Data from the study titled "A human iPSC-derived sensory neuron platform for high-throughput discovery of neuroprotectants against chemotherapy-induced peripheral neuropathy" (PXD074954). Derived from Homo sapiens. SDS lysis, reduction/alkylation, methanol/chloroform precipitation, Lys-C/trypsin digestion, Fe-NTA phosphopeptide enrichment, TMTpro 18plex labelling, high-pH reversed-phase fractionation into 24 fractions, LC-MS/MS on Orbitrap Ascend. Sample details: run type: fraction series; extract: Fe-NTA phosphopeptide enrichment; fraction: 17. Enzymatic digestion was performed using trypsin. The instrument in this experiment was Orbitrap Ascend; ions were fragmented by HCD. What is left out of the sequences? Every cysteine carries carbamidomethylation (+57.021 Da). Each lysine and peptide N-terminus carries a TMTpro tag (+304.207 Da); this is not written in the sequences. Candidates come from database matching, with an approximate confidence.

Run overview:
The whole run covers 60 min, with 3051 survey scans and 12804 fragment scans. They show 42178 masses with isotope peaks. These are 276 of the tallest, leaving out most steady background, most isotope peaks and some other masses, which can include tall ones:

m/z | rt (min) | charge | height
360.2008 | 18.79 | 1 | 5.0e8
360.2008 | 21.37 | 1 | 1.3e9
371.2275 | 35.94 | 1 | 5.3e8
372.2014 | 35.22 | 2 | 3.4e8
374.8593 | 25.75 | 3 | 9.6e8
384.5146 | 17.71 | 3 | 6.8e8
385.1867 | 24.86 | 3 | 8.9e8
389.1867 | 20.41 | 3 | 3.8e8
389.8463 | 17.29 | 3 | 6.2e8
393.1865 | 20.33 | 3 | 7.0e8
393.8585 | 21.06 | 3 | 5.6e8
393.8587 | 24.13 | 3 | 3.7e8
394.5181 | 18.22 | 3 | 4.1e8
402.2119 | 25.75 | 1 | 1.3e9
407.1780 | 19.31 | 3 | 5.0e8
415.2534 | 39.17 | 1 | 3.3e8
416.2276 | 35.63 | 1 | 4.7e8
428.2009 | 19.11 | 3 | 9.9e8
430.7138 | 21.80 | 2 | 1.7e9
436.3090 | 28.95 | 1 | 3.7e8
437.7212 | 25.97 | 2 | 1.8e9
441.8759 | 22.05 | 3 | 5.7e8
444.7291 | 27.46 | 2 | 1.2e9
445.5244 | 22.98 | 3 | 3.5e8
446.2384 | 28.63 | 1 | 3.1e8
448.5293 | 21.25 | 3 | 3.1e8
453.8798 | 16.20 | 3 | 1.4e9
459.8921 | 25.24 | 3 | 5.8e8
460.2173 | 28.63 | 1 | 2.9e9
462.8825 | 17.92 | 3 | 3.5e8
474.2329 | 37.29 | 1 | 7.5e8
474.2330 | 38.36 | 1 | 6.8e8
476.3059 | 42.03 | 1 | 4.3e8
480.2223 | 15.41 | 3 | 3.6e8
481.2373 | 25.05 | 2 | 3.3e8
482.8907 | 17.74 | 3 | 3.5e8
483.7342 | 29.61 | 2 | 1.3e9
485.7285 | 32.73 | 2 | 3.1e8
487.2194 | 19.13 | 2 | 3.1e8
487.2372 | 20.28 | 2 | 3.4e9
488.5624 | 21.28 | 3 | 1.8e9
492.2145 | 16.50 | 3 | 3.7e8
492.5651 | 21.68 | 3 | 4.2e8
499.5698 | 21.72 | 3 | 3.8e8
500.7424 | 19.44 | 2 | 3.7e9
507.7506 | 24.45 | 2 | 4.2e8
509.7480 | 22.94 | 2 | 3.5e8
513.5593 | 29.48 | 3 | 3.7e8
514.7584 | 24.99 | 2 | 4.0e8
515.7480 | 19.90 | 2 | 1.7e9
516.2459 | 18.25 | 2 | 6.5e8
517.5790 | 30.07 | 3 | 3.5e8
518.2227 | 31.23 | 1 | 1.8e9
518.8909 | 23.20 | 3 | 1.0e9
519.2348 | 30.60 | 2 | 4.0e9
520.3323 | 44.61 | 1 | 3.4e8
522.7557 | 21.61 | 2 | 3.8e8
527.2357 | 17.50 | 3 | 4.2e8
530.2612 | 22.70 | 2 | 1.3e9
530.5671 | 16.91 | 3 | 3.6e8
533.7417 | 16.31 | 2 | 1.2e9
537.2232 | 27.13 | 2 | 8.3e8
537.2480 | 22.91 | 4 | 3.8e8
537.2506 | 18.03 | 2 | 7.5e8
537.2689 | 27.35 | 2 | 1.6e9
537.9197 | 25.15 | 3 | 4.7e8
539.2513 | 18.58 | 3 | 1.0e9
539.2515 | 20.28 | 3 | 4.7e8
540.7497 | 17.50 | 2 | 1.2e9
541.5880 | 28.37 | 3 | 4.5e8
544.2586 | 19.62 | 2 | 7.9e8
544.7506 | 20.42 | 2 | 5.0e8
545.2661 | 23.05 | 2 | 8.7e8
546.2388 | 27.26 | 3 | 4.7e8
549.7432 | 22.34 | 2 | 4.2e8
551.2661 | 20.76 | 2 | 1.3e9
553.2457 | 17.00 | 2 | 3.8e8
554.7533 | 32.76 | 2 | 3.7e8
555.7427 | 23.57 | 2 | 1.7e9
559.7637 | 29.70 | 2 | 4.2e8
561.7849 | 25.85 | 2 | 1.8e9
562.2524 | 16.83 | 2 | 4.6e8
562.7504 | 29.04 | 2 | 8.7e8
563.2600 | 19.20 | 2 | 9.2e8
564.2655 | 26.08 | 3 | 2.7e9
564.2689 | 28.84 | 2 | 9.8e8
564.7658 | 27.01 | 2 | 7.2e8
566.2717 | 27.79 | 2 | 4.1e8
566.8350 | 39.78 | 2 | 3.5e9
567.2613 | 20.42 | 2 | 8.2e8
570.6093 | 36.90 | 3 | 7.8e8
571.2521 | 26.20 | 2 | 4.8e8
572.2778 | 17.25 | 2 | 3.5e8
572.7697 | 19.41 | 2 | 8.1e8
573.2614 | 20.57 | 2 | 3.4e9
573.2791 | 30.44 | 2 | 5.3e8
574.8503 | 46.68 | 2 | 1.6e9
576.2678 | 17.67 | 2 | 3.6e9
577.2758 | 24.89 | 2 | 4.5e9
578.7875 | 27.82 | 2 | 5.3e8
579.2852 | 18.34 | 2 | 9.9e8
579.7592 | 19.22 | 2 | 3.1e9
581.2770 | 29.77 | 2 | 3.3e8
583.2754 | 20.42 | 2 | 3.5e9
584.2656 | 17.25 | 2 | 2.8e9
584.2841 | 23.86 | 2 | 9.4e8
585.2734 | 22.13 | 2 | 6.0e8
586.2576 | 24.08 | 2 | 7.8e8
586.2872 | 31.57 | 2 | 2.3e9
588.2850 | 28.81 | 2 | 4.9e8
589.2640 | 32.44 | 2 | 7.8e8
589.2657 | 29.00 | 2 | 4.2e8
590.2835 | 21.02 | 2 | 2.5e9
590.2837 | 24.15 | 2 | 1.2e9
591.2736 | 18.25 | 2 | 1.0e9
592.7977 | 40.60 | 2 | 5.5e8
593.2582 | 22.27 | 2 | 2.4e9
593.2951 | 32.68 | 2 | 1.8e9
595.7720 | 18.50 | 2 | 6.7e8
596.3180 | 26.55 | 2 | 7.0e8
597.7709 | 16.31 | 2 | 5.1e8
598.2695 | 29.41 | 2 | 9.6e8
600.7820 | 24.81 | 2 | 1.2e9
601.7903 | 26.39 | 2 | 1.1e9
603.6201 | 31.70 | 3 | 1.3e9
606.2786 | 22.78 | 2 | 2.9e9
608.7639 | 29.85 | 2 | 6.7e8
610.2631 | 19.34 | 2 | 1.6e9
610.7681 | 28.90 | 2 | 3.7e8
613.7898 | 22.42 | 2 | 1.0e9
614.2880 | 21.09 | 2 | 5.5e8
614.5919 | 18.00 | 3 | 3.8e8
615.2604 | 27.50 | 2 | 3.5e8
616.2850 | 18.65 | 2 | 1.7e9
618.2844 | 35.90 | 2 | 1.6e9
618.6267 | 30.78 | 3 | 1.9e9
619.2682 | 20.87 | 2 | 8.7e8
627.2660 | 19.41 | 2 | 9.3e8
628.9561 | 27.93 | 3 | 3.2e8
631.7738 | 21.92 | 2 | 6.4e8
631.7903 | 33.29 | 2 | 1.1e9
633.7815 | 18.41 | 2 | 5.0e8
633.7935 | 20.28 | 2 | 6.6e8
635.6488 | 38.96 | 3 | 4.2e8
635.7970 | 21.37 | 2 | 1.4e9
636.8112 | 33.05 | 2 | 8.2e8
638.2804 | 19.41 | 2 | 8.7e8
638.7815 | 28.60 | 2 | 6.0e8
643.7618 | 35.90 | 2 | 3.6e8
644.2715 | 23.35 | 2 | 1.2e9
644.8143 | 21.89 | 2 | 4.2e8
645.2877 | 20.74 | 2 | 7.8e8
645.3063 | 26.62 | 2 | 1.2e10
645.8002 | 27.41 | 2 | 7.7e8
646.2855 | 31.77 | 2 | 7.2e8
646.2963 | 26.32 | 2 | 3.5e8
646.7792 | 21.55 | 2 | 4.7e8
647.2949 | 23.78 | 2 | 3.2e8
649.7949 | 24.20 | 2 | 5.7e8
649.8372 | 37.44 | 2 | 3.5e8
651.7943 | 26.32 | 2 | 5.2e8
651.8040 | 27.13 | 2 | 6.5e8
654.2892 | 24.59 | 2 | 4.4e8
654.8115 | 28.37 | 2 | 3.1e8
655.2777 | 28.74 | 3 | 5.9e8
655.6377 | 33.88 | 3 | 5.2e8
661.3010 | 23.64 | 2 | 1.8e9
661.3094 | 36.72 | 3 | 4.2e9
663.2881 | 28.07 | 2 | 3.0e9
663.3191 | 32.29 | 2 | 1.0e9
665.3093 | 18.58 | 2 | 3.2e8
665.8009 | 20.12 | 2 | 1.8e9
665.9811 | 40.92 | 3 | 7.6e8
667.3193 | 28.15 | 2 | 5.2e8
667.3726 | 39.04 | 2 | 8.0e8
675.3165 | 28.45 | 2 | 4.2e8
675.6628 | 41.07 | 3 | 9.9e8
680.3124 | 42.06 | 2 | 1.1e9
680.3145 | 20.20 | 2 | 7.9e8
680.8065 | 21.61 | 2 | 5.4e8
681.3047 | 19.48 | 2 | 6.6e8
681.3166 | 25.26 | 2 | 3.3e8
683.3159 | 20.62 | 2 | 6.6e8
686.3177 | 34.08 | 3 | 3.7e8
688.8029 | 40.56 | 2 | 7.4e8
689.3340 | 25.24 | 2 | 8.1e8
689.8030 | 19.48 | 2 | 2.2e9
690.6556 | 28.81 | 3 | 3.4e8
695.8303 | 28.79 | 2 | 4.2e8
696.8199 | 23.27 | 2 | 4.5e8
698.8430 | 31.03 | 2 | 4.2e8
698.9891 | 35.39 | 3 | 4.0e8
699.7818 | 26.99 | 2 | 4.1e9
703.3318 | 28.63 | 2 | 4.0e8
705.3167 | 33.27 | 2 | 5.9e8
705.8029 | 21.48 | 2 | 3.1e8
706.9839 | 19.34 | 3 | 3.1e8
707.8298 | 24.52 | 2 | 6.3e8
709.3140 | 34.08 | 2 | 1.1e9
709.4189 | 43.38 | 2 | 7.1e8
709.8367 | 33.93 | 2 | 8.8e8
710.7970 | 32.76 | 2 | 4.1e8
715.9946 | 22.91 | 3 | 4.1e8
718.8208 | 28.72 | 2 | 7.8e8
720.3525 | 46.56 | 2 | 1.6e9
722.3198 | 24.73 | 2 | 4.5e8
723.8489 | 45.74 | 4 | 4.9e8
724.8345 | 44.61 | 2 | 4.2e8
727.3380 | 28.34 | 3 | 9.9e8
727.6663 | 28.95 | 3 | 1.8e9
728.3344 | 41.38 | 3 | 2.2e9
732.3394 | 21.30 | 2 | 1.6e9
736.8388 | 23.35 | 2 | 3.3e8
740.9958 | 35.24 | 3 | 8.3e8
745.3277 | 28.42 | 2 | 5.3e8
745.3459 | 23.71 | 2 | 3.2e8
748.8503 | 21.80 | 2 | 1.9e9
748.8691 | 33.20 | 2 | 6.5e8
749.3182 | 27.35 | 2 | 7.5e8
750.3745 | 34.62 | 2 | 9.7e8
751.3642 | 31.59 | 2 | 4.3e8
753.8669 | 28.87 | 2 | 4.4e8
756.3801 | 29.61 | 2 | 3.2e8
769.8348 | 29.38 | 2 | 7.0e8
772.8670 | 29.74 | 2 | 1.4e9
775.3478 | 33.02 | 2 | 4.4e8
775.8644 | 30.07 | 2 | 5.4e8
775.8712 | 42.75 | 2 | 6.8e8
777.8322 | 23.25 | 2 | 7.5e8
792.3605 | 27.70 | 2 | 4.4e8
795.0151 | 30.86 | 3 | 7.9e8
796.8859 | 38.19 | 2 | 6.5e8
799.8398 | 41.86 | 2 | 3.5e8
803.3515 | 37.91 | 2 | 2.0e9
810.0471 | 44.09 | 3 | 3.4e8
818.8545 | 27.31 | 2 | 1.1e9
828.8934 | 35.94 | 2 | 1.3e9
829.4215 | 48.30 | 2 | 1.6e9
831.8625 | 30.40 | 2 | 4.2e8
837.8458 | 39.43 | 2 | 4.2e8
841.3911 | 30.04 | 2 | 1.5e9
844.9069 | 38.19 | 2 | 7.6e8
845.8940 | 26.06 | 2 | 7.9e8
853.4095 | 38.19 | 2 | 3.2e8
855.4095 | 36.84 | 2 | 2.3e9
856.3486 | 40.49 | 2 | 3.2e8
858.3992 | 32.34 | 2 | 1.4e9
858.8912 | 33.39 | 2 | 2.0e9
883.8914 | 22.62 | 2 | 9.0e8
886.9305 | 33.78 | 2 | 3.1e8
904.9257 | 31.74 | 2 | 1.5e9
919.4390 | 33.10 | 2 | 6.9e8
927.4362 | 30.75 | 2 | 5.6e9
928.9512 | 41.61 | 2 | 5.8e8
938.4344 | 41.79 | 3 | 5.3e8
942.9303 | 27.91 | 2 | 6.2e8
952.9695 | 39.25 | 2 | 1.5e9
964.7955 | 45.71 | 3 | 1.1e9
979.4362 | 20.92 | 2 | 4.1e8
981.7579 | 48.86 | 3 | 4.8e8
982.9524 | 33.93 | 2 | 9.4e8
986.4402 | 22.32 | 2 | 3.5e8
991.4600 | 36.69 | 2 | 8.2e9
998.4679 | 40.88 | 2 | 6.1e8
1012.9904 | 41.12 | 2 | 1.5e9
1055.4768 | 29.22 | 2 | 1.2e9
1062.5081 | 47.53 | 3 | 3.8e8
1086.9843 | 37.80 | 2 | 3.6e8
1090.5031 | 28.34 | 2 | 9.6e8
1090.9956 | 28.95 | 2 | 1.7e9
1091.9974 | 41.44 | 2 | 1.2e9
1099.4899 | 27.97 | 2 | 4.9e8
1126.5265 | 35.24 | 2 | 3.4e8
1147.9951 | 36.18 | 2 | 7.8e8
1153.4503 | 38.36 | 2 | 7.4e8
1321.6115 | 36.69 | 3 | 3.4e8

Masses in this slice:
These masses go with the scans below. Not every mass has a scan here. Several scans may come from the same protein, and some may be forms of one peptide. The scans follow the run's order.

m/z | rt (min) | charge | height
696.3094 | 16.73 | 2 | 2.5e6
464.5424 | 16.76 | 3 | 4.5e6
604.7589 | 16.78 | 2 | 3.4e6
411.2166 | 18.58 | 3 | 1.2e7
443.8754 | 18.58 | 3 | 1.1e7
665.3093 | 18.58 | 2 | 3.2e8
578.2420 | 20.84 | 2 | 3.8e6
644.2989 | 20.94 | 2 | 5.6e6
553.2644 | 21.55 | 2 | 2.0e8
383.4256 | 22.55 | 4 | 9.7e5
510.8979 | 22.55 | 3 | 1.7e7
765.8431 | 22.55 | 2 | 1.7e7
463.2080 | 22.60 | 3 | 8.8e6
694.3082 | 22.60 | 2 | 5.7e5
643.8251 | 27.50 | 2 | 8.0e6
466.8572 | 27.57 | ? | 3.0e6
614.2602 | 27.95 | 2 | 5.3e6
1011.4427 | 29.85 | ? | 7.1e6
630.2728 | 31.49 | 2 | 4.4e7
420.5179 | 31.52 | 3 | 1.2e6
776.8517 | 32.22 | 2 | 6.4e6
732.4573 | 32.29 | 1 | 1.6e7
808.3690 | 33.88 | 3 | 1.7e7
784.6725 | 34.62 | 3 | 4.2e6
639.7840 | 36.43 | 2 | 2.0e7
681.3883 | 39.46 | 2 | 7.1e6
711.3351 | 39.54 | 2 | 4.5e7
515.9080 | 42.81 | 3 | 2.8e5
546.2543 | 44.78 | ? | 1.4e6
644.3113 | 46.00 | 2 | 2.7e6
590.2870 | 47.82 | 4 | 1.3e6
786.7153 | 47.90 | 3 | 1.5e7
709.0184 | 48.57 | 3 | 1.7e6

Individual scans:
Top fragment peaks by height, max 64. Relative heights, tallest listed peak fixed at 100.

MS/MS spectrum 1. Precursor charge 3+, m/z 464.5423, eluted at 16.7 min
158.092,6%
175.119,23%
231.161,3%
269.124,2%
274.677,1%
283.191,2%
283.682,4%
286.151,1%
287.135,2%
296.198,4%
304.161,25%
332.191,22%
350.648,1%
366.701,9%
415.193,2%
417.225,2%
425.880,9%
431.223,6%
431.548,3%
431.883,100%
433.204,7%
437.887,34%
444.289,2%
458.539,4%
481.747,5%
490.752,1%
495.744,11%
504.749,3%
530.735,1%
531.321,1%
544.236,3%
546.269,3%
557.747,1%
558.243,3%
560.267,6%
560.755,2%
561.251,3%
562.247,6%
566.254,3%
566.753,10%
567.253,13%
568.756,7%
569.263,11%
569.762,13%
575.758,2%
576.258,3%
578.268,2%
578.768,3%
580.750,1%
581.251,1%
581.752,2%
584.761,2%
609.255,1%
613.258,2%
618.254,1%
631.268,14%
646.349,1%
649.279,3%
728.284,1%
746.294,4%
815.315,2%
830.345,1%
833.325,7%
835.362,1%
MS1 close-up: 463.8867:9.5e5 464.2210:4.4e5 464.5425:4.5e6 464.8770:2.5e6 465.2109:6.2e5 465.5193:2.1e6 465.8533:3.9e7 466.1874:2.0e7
Peak assignments: 158.09 y1-NH3 | 175.12 y1 | 231.16 b1^2 | 274.68 b2^2 | 286.15 y2-H2O | 287.14 y2-NH3 | 304.16 y2 | 332.19 b3^2 | 366.70 b4-H3PO4^2 | 415.19 y3-H2O | 431.22 b5-H3PO4^2 | 431.88 prec-H3PO4^3 | 433.20 y3 | 458.54 prec-H2O^3 | 495.74 b6-H3PO4^2 | 531.32 b2-NH3 | 544.24 y4-H2O | 560.27 b7-H3PO4^2 | 562.25 y4 | 609.26 b7^2 | 631.27 y5-H3PO4 | 646.35 b3-NH3 | 746.29 y6-H3PO4 | 833.33 y7-H3PO4
Hits:
1. RSDS[Phospho]EEER | 99%
Protein: Splicing factor Cactin (CACTIN, Q8WUQ7)

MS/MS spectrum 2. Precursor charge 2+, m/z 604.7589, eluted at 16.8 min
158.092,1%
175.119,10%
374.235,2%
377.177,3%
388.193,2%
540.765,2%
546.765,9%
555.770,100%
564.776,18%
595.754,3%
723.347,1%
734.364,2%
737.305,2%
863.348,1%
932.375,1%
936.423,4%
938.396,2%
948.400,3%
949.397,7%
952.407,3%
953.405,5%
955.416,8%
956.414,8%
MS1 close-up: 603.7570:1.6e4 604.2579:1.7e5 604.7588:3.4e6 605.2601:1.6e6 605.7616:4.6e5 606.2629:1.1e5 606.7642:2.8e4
Peak assignments: 158.09 y1-NH3 | 175.12 y1 | 377.18 y3 | 555.77 prec-H3PO4^2 | 595.75 prec-H2O^2 | 734.36 b5-H3PO4 | 737.31 y7 | 936.42 b7-H3PO4
Hits:
1. S[Phospho]SGSESDR | 90%
Protein: Adenomatous polyposis coli protein (APC, P25054)

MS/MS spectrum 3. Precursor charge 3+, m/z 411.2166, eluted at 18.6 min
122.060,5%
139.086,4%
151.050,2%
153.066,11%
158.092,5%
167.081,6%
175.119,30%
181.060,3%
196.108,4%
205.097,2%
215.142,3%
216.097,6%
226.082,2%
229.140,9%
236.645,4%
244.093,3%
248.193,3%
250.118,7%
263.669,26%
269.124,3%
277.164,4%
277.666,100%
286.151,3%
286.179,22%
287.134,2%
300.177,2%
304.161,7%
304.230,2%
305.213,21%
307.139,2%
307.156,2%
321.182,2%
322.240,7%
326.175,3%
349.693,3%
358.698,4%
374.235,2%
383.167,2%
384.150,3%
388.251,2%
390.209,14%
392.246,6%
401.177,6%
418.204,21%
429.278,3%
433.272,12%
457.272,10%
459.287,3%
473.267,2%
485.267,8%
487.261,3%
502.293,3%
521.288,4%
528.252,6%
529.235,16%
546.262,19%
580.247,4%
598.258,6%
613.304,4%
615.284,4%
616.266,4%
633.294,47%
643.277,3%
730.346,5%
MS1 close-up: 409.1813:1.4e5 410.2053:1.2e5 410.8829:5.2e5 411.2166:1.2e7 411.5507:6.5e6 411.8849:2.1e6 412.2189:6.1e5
Peak assignments: 158.09 y1-NH3 | 175.12 y1 | 286.15 y2-H2O | 287.13 y2-NH3 | 304.16 y2 | 305.21 intact tag | 401.18 y3-NH3 | 418.20 y3 | 433.27 b1 | 485.27 b2-NH3 | 502.29 b2 | 528.25 y4-H2O | 529.24 y4-NH3 | 546.26 y4 | 615.28 y5-H2O | 616.27 y5-NH3 | 633.29 y5 | 730.35 y6
Hits:
1. QS[Dehydrated]PSQNER | 90%
Protein: Adenomatous polyposis coli protein (APC, P25054)

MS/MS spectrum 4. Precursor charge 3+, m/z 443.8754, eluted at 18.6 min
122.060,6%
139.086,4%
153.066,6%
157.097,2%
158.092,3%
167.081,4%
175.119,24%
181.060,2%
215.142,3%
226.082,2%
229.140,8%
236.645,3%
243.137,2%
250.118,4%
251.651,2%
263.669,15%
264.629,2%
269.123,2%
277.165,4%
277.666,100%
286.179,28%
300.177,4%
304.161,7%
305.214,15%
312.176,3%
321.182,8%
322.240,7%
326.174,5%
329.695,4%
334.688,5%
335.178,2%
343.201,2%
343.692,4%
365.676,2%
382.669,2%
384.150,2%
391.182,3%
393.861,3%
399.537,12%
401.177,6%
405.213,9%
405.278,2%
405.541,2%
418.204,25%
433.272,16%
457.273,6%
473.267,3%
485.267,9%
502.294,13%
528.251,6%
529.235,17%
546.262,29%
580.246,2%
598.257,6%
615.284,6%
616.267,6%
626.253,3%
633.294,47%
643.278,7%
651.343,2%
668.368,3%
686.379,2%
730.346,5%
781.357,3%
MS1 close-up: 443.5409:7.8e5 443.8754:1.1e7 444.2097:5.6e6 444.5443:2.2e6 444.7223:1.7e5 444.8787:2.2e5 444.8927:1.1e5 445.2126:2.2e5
Relative to scan 3, the neutral mass is about 97.98 Da heavier. The peaks in common include scan 3's b1, y1, y2, y3, y4, y5 and y6.
Peak assignments: 158.09 y1-NH3 | 175.12 y1 | 264.63 y4-H2O^2 | 304.16 y2 | 305.21 intact tag | 365.68 y6^2 | 401.18 y3-NH3 | 405.28 a1 | 418.20 y3 | 433.27 b1 | 502.29 b2-H3PO4 | 528.25 y4-H2O | 529.24 y4-NH3 | 546.26 y4 | 615.28 y5-H2O | 616.27 y5-NH3 | 633.29 y5 | 686.38 b4-H3PO4 | 730.35 y6
Hits:
1. QS[Phospho]PSQNER | 99%
Protein: Adenomatous polyposis coli protein (APC, P25054)

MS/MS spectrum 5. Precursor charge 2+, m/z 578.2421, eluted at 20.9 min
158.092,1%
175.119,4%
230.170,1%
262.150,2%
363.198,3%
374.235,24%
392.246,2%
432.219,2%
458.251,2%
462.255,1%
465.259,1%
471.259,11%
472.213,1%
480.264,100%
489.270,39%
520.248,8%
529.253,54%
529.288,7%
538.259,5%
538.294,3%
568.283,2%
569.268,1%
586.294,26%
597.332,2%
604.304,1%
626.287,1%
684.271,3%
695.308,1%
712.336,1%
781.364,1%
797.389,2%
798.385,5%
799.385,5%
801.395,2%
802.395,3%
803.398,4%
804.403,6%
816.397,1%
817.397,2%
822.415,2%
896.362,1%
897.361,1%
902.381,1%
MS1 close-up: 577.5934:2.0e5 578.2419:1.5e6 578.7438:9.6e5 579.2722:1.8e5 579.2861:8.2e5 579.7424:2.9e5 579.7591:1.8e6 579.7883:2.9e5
Peak assignments: 158.09 y1-NH3 | 175.12 y1 | 262.15 y2 | 363.20 y3 | 432.22 y4-H3PO4 | 472.21 b1 | 529.25 prec-H3PO4^2 | 569.27 b2 | 586.29 y6-H3PO4 | 626.29 b3 | 684.27 y6 | 695.31 b4-H3PO4
Hits:
1. S[Phospho]PGS[Phospho]TSR | 98%
Protein: Cyclin-dependent kinase 12 (CDK12, Q9NYV4)

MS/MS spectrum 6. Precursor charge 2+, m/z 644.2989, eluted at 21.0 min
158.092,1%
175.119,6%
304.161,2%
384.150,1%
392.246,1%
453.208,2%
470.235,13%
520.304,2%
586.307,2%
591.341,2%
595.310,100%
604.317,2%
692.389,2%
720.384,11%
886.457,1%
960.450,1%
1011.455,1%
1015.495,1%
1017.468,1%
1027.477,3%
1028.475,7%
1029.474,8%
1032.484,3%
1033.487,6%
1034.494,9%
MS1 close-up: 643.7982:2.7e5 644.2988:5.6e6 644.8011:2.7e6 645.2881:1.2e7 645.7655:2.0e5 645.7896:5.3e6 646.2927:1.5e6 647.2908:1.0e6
Peak assignments: 158.09 y1-NH3 | 175.12 y1 | 304.16 y2 | 392.25 b1 | 470.24 y4-H3PO4 | 520.30 b2 | 591.34 b3 | 595.31 prec-H3PO4^2 | 692.39 a4 | 720.38 b4 | 886.46 b6-H3PO4 | 1015.50 b7-H3PO4
Hits:
1. SQAEPS[Phospho]ER | 99%
Protein: U4/U6.U5 tri-snRNP-associated protein 1 (SART1, O43290)

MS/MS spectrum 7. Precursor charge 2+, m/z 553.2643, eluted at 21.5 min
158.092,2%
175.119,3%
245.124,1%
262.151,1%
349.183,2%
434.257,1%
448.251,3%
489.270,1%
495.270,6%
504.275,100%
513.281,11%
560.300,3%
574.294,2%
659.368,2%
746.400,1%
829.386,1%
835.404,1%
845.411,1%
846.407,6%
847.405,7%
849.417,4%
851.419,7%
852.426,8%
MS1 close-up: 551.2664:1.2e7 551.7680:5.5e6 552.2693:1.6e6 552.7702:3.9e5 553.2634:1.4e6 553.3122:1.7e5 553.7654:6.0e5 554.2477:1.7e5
Peak assignments: 158.09 y1-NH3 | 175.12 y1 | 245.12 y2-NH3 | 262.15 y2 | 349.18 y3 | 434.26 b1 | 448.25 y4 | 504.28 prec-H3PO4^2 | 560.30 b3-H3PO4 | 574.29 y6-H3PO4 | 659.37 b4-H3PO4 | 746.40 b5-H3PO4
Hits:
1. EGS[Phospho]VSSR | 99%
Protein: Adenomatous polyposis coli protein (APC, P25054)

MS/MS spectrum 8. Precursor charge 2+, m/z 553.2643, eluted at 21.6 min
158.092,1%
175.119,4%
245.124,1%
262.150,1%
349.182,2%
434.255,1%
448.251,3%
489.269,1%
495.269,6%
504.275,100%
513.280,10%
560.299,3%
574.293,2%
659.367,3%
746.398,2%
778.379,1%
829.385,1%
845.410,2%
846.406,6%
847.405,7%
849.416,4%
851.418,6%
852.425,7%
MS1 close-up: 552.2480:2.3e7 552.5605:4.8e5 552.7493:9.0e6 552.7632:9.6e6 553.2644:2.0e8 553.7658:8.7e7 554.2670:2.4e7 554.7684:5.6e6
The same precursor as scan 7 and at about the same time. Shared peaks include scan 7's b1, y1, y2, y3 and y4.
Peak assignments: 158.09 y1-NH3 | 175.12 y1 | 245.12 y2-NH3 | 262.15 y2 | 349.18 y3 | 434.26 b1 | 448.25 y4 | 504.28 prec-H3PO4^2 | 560.30 b3-H3PO4 | 574.29 y6-H3PO4 | 659.37 b4-H3PO4 | 746.40 b5-H3PO4
Hits:
1. EGS[Phospho]VSSR | 95%
Protein: Adenomatous polyposis coli protein (APC, P25054)

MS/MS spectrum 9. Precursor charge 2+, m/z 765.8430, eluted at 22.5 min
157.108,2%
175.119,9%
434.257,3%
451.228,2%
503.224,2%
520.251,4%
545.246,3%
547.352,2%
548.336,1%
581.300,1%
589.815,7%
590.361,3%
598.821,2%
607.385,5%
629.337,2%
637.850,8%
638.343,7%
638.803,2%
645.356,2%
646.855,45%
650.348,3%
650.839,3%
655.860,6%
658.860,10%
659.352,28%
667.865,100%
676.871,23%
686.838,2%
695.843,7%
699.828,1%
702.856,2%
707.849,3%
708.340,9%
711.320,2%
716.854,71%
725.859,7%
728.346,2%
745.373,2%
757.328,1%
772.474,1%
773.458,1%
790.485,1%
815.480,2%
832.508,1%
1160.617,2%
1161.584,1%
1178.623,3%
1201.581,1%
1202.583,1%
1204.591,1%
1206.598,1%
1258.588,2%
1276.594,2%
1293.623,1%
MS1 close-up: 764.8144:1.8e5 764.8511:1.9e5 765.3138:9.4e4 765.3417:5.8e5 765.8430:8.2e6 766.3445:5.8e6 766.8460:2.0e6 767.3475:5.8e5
Peak assignments: 157.11 y1-H2O | 175.12 y1 | 434.26 b1 | 451.23 y3 | 520.25 y4-H3PO4 | 590.36 b2 | 716.85 prec-H3PO4^2 | 757.33 prec-NH3^2 | 815.48 b4-H3PO4 | 1258.59 b7-H3PO4
Hits:
1. ERS[Phospho]RS[Phospho]FER | 99%
Protein: Cyclin-L1 (CCNL1, Q9UK58)

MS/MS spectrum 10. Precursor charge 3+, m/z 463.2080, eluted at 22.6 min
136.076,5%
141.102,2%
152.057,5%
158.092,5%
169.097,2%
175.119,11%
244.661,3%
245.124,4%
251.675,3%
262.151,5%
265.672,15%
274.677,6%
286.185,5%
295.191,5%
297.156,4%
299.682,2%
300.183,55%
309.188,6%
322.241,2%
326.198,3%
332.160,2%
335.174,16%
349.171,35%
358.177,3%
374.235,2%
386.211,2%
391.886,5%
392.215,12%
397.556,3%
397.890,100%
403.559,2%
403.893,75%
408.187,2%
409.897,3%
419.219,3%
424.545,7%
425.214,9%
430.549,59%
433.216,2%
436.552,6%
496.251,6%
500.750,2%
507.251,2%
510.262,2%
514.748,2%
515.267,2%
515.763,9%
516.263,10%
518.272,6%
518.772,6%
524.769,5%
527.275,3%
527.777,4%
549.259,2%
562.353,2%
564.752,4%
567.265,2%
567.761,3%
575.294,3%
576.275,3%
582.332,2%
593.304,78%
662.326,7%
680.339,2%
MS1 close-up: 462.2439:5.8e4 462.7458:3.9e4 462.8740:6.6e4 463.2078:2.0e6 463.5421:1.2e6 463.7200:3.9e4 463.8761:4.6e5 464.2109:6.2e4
Peak assignments: 136.08 imm Y | 158.09 y1-NH3 | 175.12 y1 | 245.12 y2-NH3 | 262.15 y2 | 265.67 b2-H3PO4^2 | 297.16 y5^2 | 332.16 internal PAY | 349.17 b3-H3PO4^2 | 408.19 y3-NH3 | 425.21 y3 | 430.55 prec-H3PO4^3 | 433.22 b5-H3PO4^2 | 496.25 y4 | 514.75 b6-H3PO4^2 | 575.29 y5-H2O | 576.28 y5-NH3 | 593.30 y5 | 662.33 y6-H3PO4
Hits:
1. S[Phospho]RS[Phospho]PAYSR | 99%
Protein: Cyclin-dependent kinase 12 (CDK12, Q9NYV4)

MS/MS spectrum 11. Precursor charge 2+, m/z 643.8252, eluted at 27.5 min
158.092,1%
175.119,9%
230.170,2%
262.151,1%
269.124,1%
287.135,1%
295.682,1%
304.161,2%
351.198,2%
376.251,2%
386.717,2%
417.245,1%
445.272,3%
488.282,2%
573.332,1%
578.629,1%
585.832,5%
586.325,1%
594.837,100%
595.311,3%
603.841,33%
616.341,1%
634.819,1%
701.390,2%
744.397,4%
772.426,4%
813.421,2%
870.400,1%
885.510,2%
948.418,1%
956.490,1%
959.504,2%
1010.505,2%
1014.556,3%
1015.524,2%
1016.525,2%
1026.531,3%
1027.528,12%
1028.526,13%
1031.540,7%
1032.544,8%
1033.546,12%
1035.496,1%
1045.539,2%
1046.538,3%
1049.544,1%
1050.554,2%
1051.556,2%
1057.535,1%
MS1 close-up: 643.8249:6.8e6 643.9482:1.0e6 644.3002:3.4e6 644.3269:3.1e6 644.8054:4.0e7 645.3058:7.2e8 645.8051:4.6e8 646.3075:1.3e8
Peak assignments: 158.09 y1-NH3 | 175.12 y1 | 287.14 y2-NH3 | 304.16 y2 | 376.25 b1 | 417.25 y3 | 445.27 b2-H3PO4 | 488.28 y4 | 573.33 b3-H3PO4 | 594.84 prec-H3PO4^2 | 616.34 y5 | 634.82 prec-H2O^2 | 701.39 b4-H3PO4 | 744.40 y6 | 772.43 b5-H3PO4 | 813.42 y7-H3PO4 | 870.40 b5 | 885.51 b6-H3PO4 | 1014.56 b7-H3PO4
Hits:
1. AS[Phospho]QQAIER | 99%
Protein: Disks large homolog 5 (DLG5, Q8TDM6)

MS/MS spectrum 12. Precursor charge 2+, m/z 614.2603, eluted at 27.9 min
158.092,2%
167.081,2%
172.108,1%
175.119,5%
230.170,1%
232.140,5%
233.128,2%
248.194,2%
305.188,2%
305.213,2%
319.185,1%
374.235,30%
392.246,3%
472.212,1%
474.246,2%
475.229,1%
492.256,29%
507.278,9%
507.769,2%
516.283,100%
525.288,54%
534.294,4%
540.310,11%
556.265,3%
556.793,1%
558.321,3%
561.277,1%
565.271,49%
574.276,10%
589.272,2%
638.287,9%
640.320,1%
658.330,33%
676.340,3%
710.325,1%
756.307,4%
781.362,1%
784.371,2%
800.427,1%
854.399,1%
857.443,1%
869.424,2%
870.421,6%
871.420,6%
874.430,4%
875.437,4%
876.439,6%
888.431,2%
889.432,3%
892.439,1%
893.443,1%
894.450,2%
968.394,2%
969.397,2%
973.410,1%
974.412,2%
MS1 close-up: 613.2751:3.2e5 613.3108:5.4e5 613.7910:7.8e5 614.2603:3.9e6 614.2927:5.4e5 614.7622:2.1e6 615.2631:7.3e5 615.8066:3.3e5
Peak assignments: 158.09 y1-NH3 | 175.12 y1 | 232.14 y2 | 305.21 intact tag | 472.21 b1 | 474.25 y4-H2O | 475.23 y4-NH3 | 492.26 y4 | 561.28 y5-H3PO4 | 565.27 prec-H3PO4^2 | 638.29 b3-H3PO4 | 658.33 y6-H3PO4 | 756.31 y6
Hits:
1. S[Phospho]PS[Phospho]PYGR | 99%
Protein: Cyclin-dependent kinase 12 (CDK12, Q9NYV4)

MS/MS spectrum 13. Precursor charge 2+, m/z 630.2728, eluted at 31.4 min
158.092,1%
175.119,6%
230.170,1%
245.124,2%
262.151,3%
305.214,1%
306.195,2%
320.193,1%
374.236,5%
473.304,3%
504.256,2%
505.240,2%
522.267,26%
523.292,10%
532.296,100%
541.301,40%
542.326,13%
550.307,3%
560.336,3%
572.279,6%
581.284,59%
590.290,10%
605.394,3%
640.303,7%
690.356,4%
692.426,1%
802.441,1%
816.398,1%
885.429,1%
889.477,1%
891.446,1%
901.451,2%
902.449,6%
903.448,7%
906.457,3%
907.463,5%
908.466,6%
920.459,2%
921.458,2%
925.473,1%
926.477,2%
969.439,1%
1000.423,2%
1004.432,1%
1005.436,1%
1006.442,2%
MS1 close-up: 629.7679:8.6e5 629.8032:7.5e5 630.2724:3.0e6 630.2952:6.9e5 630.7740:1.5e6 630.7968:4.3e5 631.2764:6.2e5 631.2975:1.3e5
Peak assignments: 158.09 y1-NH3 | 175.12 y1 | 245.12 y2-NH3 | 262.15 y2 | 305.21 intact tag | 473.30 b2-H3PO4 | 504.26 y4-H2O | 505.24 y4-NH3 | 522.27 y4 | 581.28 prec-H3PO4^2 | 640.30 b3-H3PO4 | 690.36 y6-H3PO4
Hits:
1. S[Phospho]VS[Phospho]PYSR | 99%
Protein: Cyclin-dependent kinase 12 (CDK12, Q9NYV4)

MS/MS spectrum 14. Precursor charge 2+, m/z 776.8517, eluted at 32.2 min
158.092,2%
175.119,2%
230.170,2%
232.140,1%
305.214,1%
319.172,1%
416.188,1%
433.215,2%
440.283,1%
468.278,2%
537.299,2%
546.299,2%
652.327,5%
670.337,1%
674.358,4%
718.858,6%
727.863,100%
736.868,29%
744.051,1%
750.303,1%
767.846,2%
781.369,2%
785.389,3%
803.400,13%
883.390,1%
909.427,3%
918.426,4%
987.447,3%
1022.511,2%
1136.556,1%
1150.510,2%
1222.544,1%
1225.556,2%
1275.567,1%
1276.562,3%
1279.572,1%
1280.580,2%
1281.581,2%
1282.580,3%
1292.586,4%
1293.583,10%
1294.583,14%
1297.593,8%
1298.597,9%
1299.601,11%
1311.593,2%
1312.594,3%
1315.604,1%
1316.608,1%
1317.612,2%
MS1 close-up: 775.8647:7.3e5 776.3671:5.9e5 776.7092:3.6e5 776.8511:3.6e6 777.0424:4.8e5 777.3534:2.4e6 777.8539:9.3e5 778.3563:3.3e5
Peak assignments: 158.09 y1-NH3 | 175.12 y1 | 232.14 y2 | 305.21 intact tag | 319.17 y3 | 416.19 y4-NH3 | 433.22 y4 | 440.28 a1 | 468.28 b1 | 537.30 b2-H3PO4 | 546.30 y5 | 652.33 b3-H3PO4 | 674.36 y6 | 727.86 prec-H3PO4^2 | 750.30 b3 | 767.85 prec-H2O^2 | 781.37 b4-H3PO4 | 785.39 y7-H2O | 803.40 y7 | 909.43 b5-H3PO4 | 918.43 y8 | 987.45 y9-H3PO4 | 1022.51 b6-H3PO4 | 1136.56 b7-H3PO4
Hits:
1. YS[Phospho]DEQLNSGR | 99%
Protein: Adenomatous polyposis coli protein (APC, P25054)

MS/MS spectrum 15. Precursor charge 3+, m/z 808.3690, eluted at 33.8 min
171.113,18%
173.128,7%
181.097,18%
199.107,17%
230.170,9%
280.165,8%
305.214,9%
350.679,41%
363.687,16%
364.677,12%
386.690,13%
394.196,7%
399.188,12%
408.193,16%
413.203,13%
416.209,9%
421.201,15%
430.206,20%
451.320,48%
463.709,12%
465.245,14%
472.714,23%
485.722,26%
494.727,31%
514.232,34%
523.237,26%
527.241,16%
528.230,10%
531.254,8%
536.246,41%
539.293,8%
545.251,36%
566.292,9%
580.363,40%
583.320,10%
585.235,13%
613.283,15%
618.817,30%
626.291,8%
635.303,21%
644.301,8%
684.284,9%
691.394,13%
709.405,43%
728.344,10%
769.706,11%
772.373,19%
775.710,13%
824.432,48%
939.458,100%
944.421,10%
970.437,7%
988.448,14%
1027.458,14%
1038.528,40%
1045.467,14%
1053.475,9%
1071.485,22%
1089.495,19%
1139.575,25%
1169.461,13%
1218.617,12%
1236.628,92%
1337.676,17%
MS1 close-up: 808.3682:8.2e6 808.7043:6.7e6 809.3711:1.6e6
Peak assignments: 171.11 internal TP-CO | 181.10 internal TP-H2O | 199.11 internal TP | 305.21 intact tag | 386.69 b4-H3PO4^2 | 413.20 internal PTVD | 430.21 b5-H3PO4^2 | 451.32 y1 | 465.25 b1 | 494.73 b6-H3PO4^2 | 528.23 internal PTVDD | 545.25 b7-H3PO4^2 | 566.29 b2 | 580.36 y2 | 585.24 b7-H2O^2 | 618.82 y8^2 | 644.30 b9-H3PO4^2 | 684.28 b9-H2O^2 | 691.39 y3-H2O | 709.41 y3 | 772.37 b4-H3PO4 | 775.71 prec-H3PO4^3 | 824.43 y4 | 939.46 y5 | 988.45 b6-H3PO4 | 1038.53 y6 | 1089.50 b7-H3PO4 | 1139.58 y7 | 1169.46 b7-H2O | 1218.62 y8-H2O | 1236.63 y8 | 1337.68 y9
Hits:
1. CTS[Phospho]HSETPTVDDEEK | 98%
Protein: Supervillin (SVIL, O95425)

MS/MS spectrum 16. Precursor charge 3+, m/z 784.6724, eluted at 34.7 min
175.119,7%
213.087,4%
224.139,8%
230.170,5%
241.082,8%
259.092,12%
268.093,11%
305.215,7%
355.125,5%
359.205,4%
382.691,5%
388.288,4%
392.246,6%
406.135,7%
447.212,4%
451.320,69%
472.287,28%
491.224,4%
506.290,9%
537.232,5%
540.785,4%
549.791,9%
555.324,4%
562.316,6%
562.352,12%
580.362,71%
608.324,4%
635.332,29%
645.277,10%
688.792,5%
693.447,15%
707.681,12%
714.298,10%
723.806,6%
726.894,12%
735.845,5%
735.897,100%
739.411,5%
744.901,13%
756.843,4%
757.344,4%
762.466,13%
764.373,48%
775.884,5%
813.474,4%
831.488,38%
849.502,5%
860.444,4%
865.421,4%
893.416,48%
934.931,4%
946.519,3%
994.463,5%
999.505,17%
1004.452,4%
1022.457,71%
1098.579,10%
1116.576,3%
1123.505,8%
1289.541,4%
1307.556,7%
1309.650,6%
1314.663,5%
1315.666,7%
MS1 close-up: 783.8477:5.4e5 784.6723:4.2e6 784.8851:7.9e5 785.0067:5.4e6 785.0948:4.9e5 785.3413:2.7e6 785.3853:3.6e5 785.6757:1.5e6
Peak assignments: 241.08 internal EE-H2O | 259.09 internal EE | 305.22 intact tag | 392.25 b1 | 451.32 y1 | 506.29 b2 | 562.35 y2-H2O | 580.36 y2 | 635.33 b3 | 693.45 y3 | 762.47 y4-H3PO4 | 764.37 b4 | 849.50 y5-H3PO4 | 860.44 y4 | 865.42 a5 | 893.42 b5 | 994.46 a6 | 1004.45 b6-H2O | 1022.46 b6 | 1123.51 b7 | 1307.56 b9-H3PO4
Hits:
1. SNEEEETS[Phospho]DSS[Phospho]LEK | 95%
Protein: Supervillin (SVIL, O95425)

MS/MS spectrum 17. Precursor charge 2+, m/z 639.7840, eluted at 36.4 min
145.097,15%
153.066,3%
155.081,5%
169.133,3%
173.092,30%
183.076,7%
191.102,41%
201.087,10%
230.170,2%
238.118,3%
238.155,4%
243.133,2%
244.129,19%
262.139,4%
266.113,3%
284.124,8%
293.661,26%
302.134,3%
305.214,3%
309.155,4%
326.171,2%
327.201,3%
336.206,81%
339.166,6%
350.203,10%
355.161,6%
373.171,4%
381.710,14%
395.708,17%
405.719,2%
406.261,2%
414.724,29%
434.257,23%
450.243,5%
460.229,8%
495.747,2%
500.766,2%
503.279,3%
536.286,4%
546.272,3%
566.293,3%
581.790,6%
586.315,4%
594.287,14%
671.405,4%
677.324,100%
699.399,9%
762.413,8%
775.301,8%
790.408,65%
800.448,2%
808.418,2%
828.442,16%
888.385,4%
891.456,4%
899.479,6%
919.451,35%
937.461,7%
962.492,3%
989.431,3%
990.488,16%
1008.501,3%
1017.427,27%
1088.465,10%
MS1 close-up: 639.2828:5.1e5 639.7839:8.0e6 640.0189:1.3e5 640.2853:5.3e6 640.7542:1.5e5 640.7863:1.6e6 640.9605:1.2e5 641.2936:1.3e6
Peak assignments: 173.09 y2-H2O | 183.08 internal EA-H2O | 191.10 y2 | 201.09 internal EA | 243.13 internal IE | 244.13 y3-H2O | 262.14 y3 | 284.12 internal EAT-H2O | 302.13 internal EAT | 305.21 intact tag | 373.17 y4-H2O | 406.26 a1 | 434.26 b1 | 566.29 a2 | 594.29 b2 | 677.32 b3-H3PO4 | 775.30 b3 | 790.41 b4-H3PO4 | 888.39 b4 | 919.45 b5-H3PO4 | 989.43 a5 | 990.49 b6-H3PO4 | 1017.43 b5 | 1088.47 b6
Hits:
1. ECT[Phospho]IEATA | 99%
Protein: CCHC-type zinc finger nucleic acid binding protein (CNBP, P62633)

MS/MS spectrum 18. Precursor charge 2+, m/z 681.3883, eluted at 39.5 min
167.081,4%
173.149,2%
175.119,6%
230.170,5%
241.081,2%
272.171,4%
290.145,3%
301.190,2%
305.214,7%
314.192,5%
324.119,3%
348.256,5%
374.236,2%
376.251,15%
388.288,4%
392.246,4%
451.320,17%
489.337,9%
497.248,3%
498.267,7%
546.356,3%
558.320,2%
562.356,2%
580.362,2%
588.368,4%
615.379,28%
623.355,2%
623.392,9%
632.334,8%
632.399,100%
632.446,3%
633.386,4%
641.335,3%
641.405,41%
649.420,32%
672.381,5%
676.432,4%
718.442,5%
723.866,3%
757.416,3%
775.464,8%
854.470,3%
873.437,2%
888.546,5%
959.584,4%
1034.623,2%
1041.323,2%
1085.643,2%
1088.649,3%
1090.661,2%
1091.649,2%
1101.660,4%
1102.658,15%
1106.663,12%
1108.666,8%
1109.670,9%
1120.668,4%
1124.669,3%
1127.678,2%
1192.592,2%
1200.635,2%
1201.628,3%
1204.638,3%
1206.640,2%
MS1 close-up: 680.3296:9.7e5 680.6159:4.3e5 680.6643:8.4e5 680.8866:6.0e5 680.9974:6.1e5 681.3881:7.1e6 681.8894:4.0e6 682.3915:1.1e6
Peak assignments: 305.21 intact tag | 348.26 a1 | 376.25 b1 | 451.32 y1 | 489.34 b2 | 546.36 b3 | 615.38 b4-H3PO4 | 632.40 prec-H3PO4^2 | 649.42 y3 | 672.38 prec-H2O^2 | 718.44 y4-H3PO4 | 775.46 y5-H3PO4 | 873.44 y5 | 888.55 y6-H3PO4
Hits:
1. ALGS[Phospho]PTK | 90%
2. ALGSPT[Phospho]K | 5%
Localization is not certain.
Protein: N-acetylneuraminate-9-phosphate synthase (NANS, Q9NR45)

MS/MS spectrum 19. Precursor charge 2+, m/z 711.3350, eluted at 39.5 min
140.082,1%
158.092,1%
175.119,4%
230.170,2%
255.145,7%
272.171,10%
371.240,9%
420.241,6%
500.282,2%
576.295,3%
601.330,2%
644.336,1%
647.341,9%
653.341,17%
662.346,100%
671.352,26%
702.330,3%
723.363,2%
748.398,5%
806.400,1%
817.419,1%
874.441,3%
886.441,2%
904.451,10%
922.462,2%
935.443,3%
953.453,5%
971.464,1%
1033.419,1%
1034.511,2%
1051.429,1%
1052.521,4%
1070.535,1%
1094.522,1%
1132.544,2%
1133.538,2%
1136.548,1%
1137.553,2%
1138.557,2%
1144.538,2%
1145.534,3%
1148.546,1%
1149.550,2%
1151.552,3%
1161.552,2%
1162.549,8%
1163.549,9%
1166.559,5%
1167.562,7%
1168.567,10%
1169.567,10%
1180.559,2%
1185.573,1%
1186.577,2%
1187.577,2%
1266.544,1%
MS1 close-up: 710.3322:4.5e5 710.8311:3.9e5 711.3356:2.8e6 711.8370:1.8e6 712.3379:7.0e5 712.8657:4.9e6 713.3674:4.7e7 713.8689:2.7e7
Peak assignments: 158.09 y1-NH3 | 175.12 y1 | 255.15 y2-NH3 | 272.17 y2 | 371.24 y3 | 420.24 b1 | 500.28 y4 | 576.30 b3-H3PO4 | 601.33 y5 | 662.35 prec-H3PO4^2 | 702.33 prec-H2O^2 | 723.36 b4-H3PO4 | 748.40 y6 | 817.42 y7-H3PO4 | 904.45 y8-H3PO4 | 953.45 b6-H3PO4 | 1033.42 b6-H2O | 1051.43 b6 | 1052.52 b7-H3PO4
Hits:
1. DSS[Phospho]FTEVPR | 80%
2. DS[Phospho]SFTEVPR | 20%
Localization is not certain.
Protein: Supervillin (SVIL, O95425)

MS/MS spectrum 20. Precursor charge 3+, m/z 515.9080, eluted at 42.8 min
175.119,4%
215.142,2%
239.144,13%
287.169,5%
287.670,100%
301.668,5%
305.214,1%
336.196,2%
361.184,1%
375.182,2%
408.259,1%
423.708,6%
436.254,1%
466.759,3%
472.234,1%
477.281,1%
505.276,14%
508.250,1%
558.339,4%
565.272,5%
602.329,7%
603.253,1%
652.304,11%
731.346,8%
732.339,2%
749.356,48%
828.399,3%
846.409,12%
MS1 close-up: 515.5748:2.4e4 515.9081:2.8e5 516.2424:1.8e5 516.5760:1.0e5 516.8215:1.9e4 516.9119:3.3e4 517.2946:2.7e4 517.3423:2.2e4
Peak assignments: 175.12 y1 | 305.21 intact tag | 361.18 y3 | 375.18 y7^2 | 408.26 a1 | 423.71 y8^2 | 436.25 b1 | 472.23 y9^2 | 505.28 b2-H3PO4 | 508.25 y4 | 565.27 y5 | 602.33 b3-H3PO4 | 603.25 b2 | 652.30 y6 | 731.35 y7-H2O | 749.36 y7 | 828.40 y8-H2O | 846.41 y8
Hits:
1. MS[Phospho]PPPSGFGER | 99%
Protein: Isoform 2 of Ribonucleoprotein PTB-binding 1 (RAVER1, Q8IY67-2)

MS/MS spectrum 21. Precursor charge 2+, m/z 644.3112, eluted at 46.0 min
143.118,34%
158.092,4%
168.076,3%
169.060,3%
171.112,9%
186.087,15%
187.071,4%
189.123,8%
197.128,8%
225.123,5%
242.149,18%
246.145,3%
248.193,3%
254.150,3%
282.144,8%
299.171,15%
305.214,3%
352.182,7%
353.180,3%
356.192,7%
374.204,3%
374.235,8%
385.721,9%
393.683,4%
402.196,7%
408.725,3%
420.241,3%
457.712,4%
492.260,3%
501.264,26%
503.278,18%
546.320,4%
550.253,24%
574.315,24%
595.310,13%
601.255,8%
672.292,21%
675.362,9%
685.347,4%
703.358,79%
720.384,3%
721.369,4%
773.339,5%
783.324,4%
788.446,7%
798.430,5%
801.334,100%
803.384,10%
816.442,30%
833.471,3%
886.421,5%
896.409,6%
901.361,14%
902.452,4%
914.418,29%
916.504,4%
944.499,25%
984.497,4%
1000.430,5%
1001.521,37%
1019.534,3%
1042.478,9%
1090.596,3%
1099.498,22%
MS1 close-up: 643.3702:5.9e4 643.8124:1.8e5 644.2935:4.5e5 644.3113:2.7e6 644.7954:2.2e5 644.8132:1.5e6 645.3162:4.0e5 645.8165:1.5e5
Peak assignments: 158.09 internal QG-CO | 171.11 y2-H2O | 186.09 internal QG | 189.12 y2 | 242.15 internal LQ | 246.15 y3 | 299.17 internal LQG | 305.21 intact tag | 356.19 y4-H2O | 374.20 y4 | 503.28 b2-H3PO4 | 574.32 b3-H3PO4 | 601.26 b2 | 672.29 b3 | 703.36 b4-H3PO4 | 773.34 a4 | 783.32 b4-H2O | 801.33 b4 | 816.44 b5-H3PO4 | 886.42 a5 | 896.41 b5-H2O | 914.42 b5 | 944.50 b6-H3PO4 | 1001.52 b7-H3PO4 | 1042.48 b6 | 1099.50 b7
Hits:
1. S[Phospho]EAELQGLG | 99%
Protein: SH2 domain-containing protein 5 (SH2D5, Q6ZV89)

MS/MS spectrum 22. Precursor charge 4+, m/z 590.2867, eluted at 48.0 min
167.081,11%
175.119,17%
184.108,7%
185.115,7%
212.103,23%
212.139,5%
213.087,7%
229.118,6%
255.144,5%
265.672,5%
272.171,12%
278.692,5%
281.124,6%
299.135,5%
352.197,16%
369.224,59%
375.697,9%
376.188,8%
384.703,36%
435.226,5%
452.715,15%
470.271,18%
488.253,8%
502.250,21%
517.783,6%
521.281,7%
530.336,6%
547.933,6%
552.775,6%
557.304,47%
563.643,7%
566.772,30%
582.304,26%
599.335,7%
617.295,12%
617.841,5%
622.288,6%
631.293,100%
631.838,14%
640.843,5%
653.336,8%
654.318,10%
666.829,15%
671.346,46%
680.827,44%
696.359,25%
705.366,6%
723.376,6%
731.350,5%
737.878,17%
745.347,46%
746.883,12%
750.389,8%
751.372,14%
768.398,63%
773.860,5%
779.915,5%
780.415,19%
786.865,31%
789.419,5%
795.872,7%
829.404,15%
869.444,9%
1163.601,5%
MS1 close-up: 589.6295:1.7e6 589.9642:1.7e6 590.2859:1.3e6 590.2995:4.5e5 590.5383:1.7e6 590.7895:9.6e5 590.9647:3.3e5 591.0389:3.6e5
Peak assignments: 175.12 y1 | 184.11 internal PN-CO | 185.12 y3^2 | 212.10 internal PN | 229.12 internal EV | 255.14 y2-NH3 | 265.67 b2-H3PO4^2 | 272.17 y2 | 281.12 internal PNS-H2O | 299.14 internal PNS | 352.20 y3-NH3 | 369.22 y3 | 375.70 y7-H2O^2 | 376.19 y7-NH3^2 | 384.70 y7^2 | 435.23 y8^2 | 452.72 b4^2 | 470.27 y4 | 502.25 b5^2 | 517.78 b6-H3PO4^2 | 530.34 b2-H3PO4 | 557.30 y5 | 566.77 b6^2 | 582.30 b7-H3PO4^2 | 622.29 b7-H2O^2 | 631.29 b7^2 | 631.84 b8-H3PO4^2 | 653.34 y6-H2O | 654.32 y6-NH3 | 671.35 y6 | 680.83 b8^2 | 696.36 b9-H3PO4^2 | 745.35 b9^2 | 746.88 b10-H3PO4^2 | 750.39 y7-H2O | 751.37 y7-NH3 | 768.40 y7 | 786.87 b10-H2O^2 | 795.87 b10^2 | 869.44 y8 | 1163.60 b7-H3PO4
Hits:
1. RS[Phospho]FEVEEVETPNSTPPR | 99%
Protein: Septin-9 (SEPTIN9, Q9UHD8)

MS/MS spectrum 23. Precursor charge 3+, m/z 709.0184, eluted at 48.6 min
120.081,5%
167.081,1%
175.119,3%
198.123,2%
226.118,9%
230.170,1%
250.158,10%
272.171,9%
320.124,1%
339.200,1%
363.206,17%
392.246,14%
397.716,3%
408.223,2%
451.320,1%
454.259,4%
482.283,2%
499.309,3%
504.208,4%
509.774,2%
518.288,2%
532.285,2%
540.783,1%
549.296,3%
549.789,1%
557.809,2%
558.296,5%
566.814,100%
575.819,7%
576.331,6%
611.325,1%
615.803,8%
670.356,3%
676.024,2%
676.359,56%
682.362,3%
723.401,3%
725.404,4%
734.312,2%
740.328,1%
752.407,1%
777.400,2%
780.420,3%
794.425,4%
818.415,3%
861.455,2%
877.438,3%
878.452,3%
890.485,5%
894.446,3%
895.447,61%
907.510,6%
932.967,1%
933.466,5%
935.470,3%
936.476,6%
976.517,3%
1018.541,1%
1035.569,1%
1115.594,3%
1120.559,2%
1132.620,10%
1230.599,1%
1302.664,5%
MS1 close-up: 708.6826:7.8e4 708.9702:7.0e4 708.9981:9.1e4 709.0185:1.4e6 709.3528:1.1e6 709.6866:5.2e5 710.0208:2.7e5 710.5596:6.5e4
Peak assignments: 120.08 imm F | 175.12 y1 | 198.12 internal PQ-CO | 226.12 internal PQ | 250.16 y4^2 | 272.17 y2 | 320.12 internal FGD | 339.20 internal PQL | 363.21 y6^2 | 392.25 b1 | 397.72 y7-H3PO4^2 | 454.26 y8-H3PO4^2 | 482.28 y4-NH3 | 499.31 y4 | 504.21 internal PSFGD | 518.29 y9-H3PO4^2 | 566.81 y10-H3PO4^2 | 576.33 b3 | 611.33 y5-NH3 | 615.80 y10^2 | 676.36 prec-H3PO4^3 | 723.40 b4 | 725.40 y6 | 780.42 b5 | 794.43 y7-H3PO4 | 818.42 y15-H3PO4^2 | 877.44 b6-H2O | 878.45 b14-H3PO4^2 | 895.45 b6 | 907.51 y8-H3PO4 | 1035.57 y9-H3PO4 | 1120.56 b8 | 1132.62 y10-H3PO4 | 1230.60 y10 | 1302.66 b10-H3PO4
Hits:
1. SPSFGDPQLS[Phospho]PEARPR | 99%
Protein: a variant or close relative of Supervillin (SVIL, O95425)

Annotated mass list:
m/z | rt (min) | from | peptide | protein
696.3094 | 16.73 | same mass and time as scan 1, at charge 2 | RSDS[Phospho]EEER | CACTIN
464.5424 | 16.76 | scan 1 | RSDS[Phospho]EEER | CACTIN
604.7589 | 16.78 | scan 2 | S[Phospho]SGSESDR | APC
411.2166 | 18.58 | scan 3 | QS[Dehydrated]PSQNER | APC
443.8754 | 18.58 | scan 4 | QS[Phospho]PSQNER | APC
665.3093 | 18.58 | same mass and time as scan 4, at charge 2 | QS[Phospho]PSQNER | APC
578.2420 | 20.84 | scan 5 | S[Phospho]PGS[Phospho]TSR | CDK12
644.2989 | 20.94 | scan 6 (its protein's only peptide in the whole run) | SQAEPS[Phospho]ER | SART1 (rests on one peptide)
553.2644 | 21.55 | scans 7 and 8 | EGS[Phospho]VSSR | APC
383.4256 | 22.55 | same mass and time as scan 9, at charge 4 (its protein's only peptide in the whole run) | ERS[Phospho]RS[Phospho]FER | CCNL1 (rests on one peptide)
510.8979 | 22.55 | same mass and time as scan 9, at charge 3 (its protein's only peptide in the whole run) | ERS[Phospho]RS[Phospho]FER | CCNL1 (rests on one peptide)
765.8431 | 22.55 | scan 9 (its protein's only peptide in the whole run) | ERS[Phospho]RS[Phospho]FER | CCNL1 (rests on one peptide)
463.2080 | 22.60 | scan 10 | S[Phospho]RS[Phospho]PAYSR | CDK12
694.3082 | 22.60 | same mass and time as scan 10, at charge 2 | S[Phospho]RS[Phospho]PAYSR | CDK12
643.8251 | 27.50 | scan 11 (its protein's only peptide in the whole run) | AS[Phospho]QQAIER | DLG5 (rests on one peptide)
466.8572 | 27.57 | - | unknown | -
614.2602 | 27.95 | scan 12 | S[Phospho]PS[Phospho]PYGR | CDK12
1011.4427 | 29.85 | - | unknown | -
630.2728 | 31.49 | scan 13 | S[Phospho]VS[Phospho]PYSR | CDK12
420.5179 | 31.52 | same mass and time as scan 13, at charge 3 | S[Phospho]VS[Phospho]PYSR | CDK12
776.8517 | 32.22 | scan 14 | YS[Phospho]DEQLNSGR | APC
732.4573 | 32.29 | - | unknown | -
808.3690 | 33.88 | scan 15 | CTS[Phospho]HSETPTVDDEEK | SVIL
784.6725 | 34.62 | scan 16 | SNEEEETS[Phospho]DSS[Phospho]LEK | SVIL
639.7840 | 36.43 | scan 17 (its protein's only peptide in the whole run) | ECT[Phospho]IEATA | CNBP (rests on one peptide)
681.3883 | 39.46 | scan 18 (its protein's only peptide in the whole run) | ALGS[Phospho]PTK (site uncertain) | NANS (rests on one peptide)
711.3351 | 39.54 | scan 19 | DSS[Phospho]FTEVPR (site uncertain) | SVIL
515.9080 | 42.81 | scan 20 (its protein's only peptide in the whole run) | MS[Phospho]PPPSGFGER | RAVER1 (rests on one peptide)
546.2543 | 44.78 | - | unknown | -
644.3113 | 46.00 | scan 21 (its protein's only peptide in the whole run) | S[Phospho]EAELQGLG | SH2D5 (rests on one peptide)
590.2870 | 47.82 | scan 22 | RS[Phospho]FEVEEVETPNSTPPR | SEPTIN9
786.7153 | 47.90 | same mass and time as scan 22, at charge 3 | RS[Phospho]FEVEEVETPNSTPPR | SEPTIN9
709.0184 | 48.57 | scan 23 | SPSFGDPQLS[Phospho]PEARPR | a variant or close relative of SVIL

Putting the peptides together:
- Scans 2, 3, 4, 7, 8 and 14: 4 peptides of Adenomatous polyposis coli protein (APC, P25054). These scans cover residues 100-106, 1031-1048 and 2424-2431 of its 2843 residues.
- Scans 5, 10, 12 and 13: 4 peptides of Cyclin-dependent kinase 12 (CDK12, Q9NYV4). These scans cover residues 265-271, 301-307, 323-329 and 357-364 of its 1490 residues.
- Scans 15, 16, 19 and 23: 4 peptides of Supervillin (SVIL, O95425) or of its close relatives.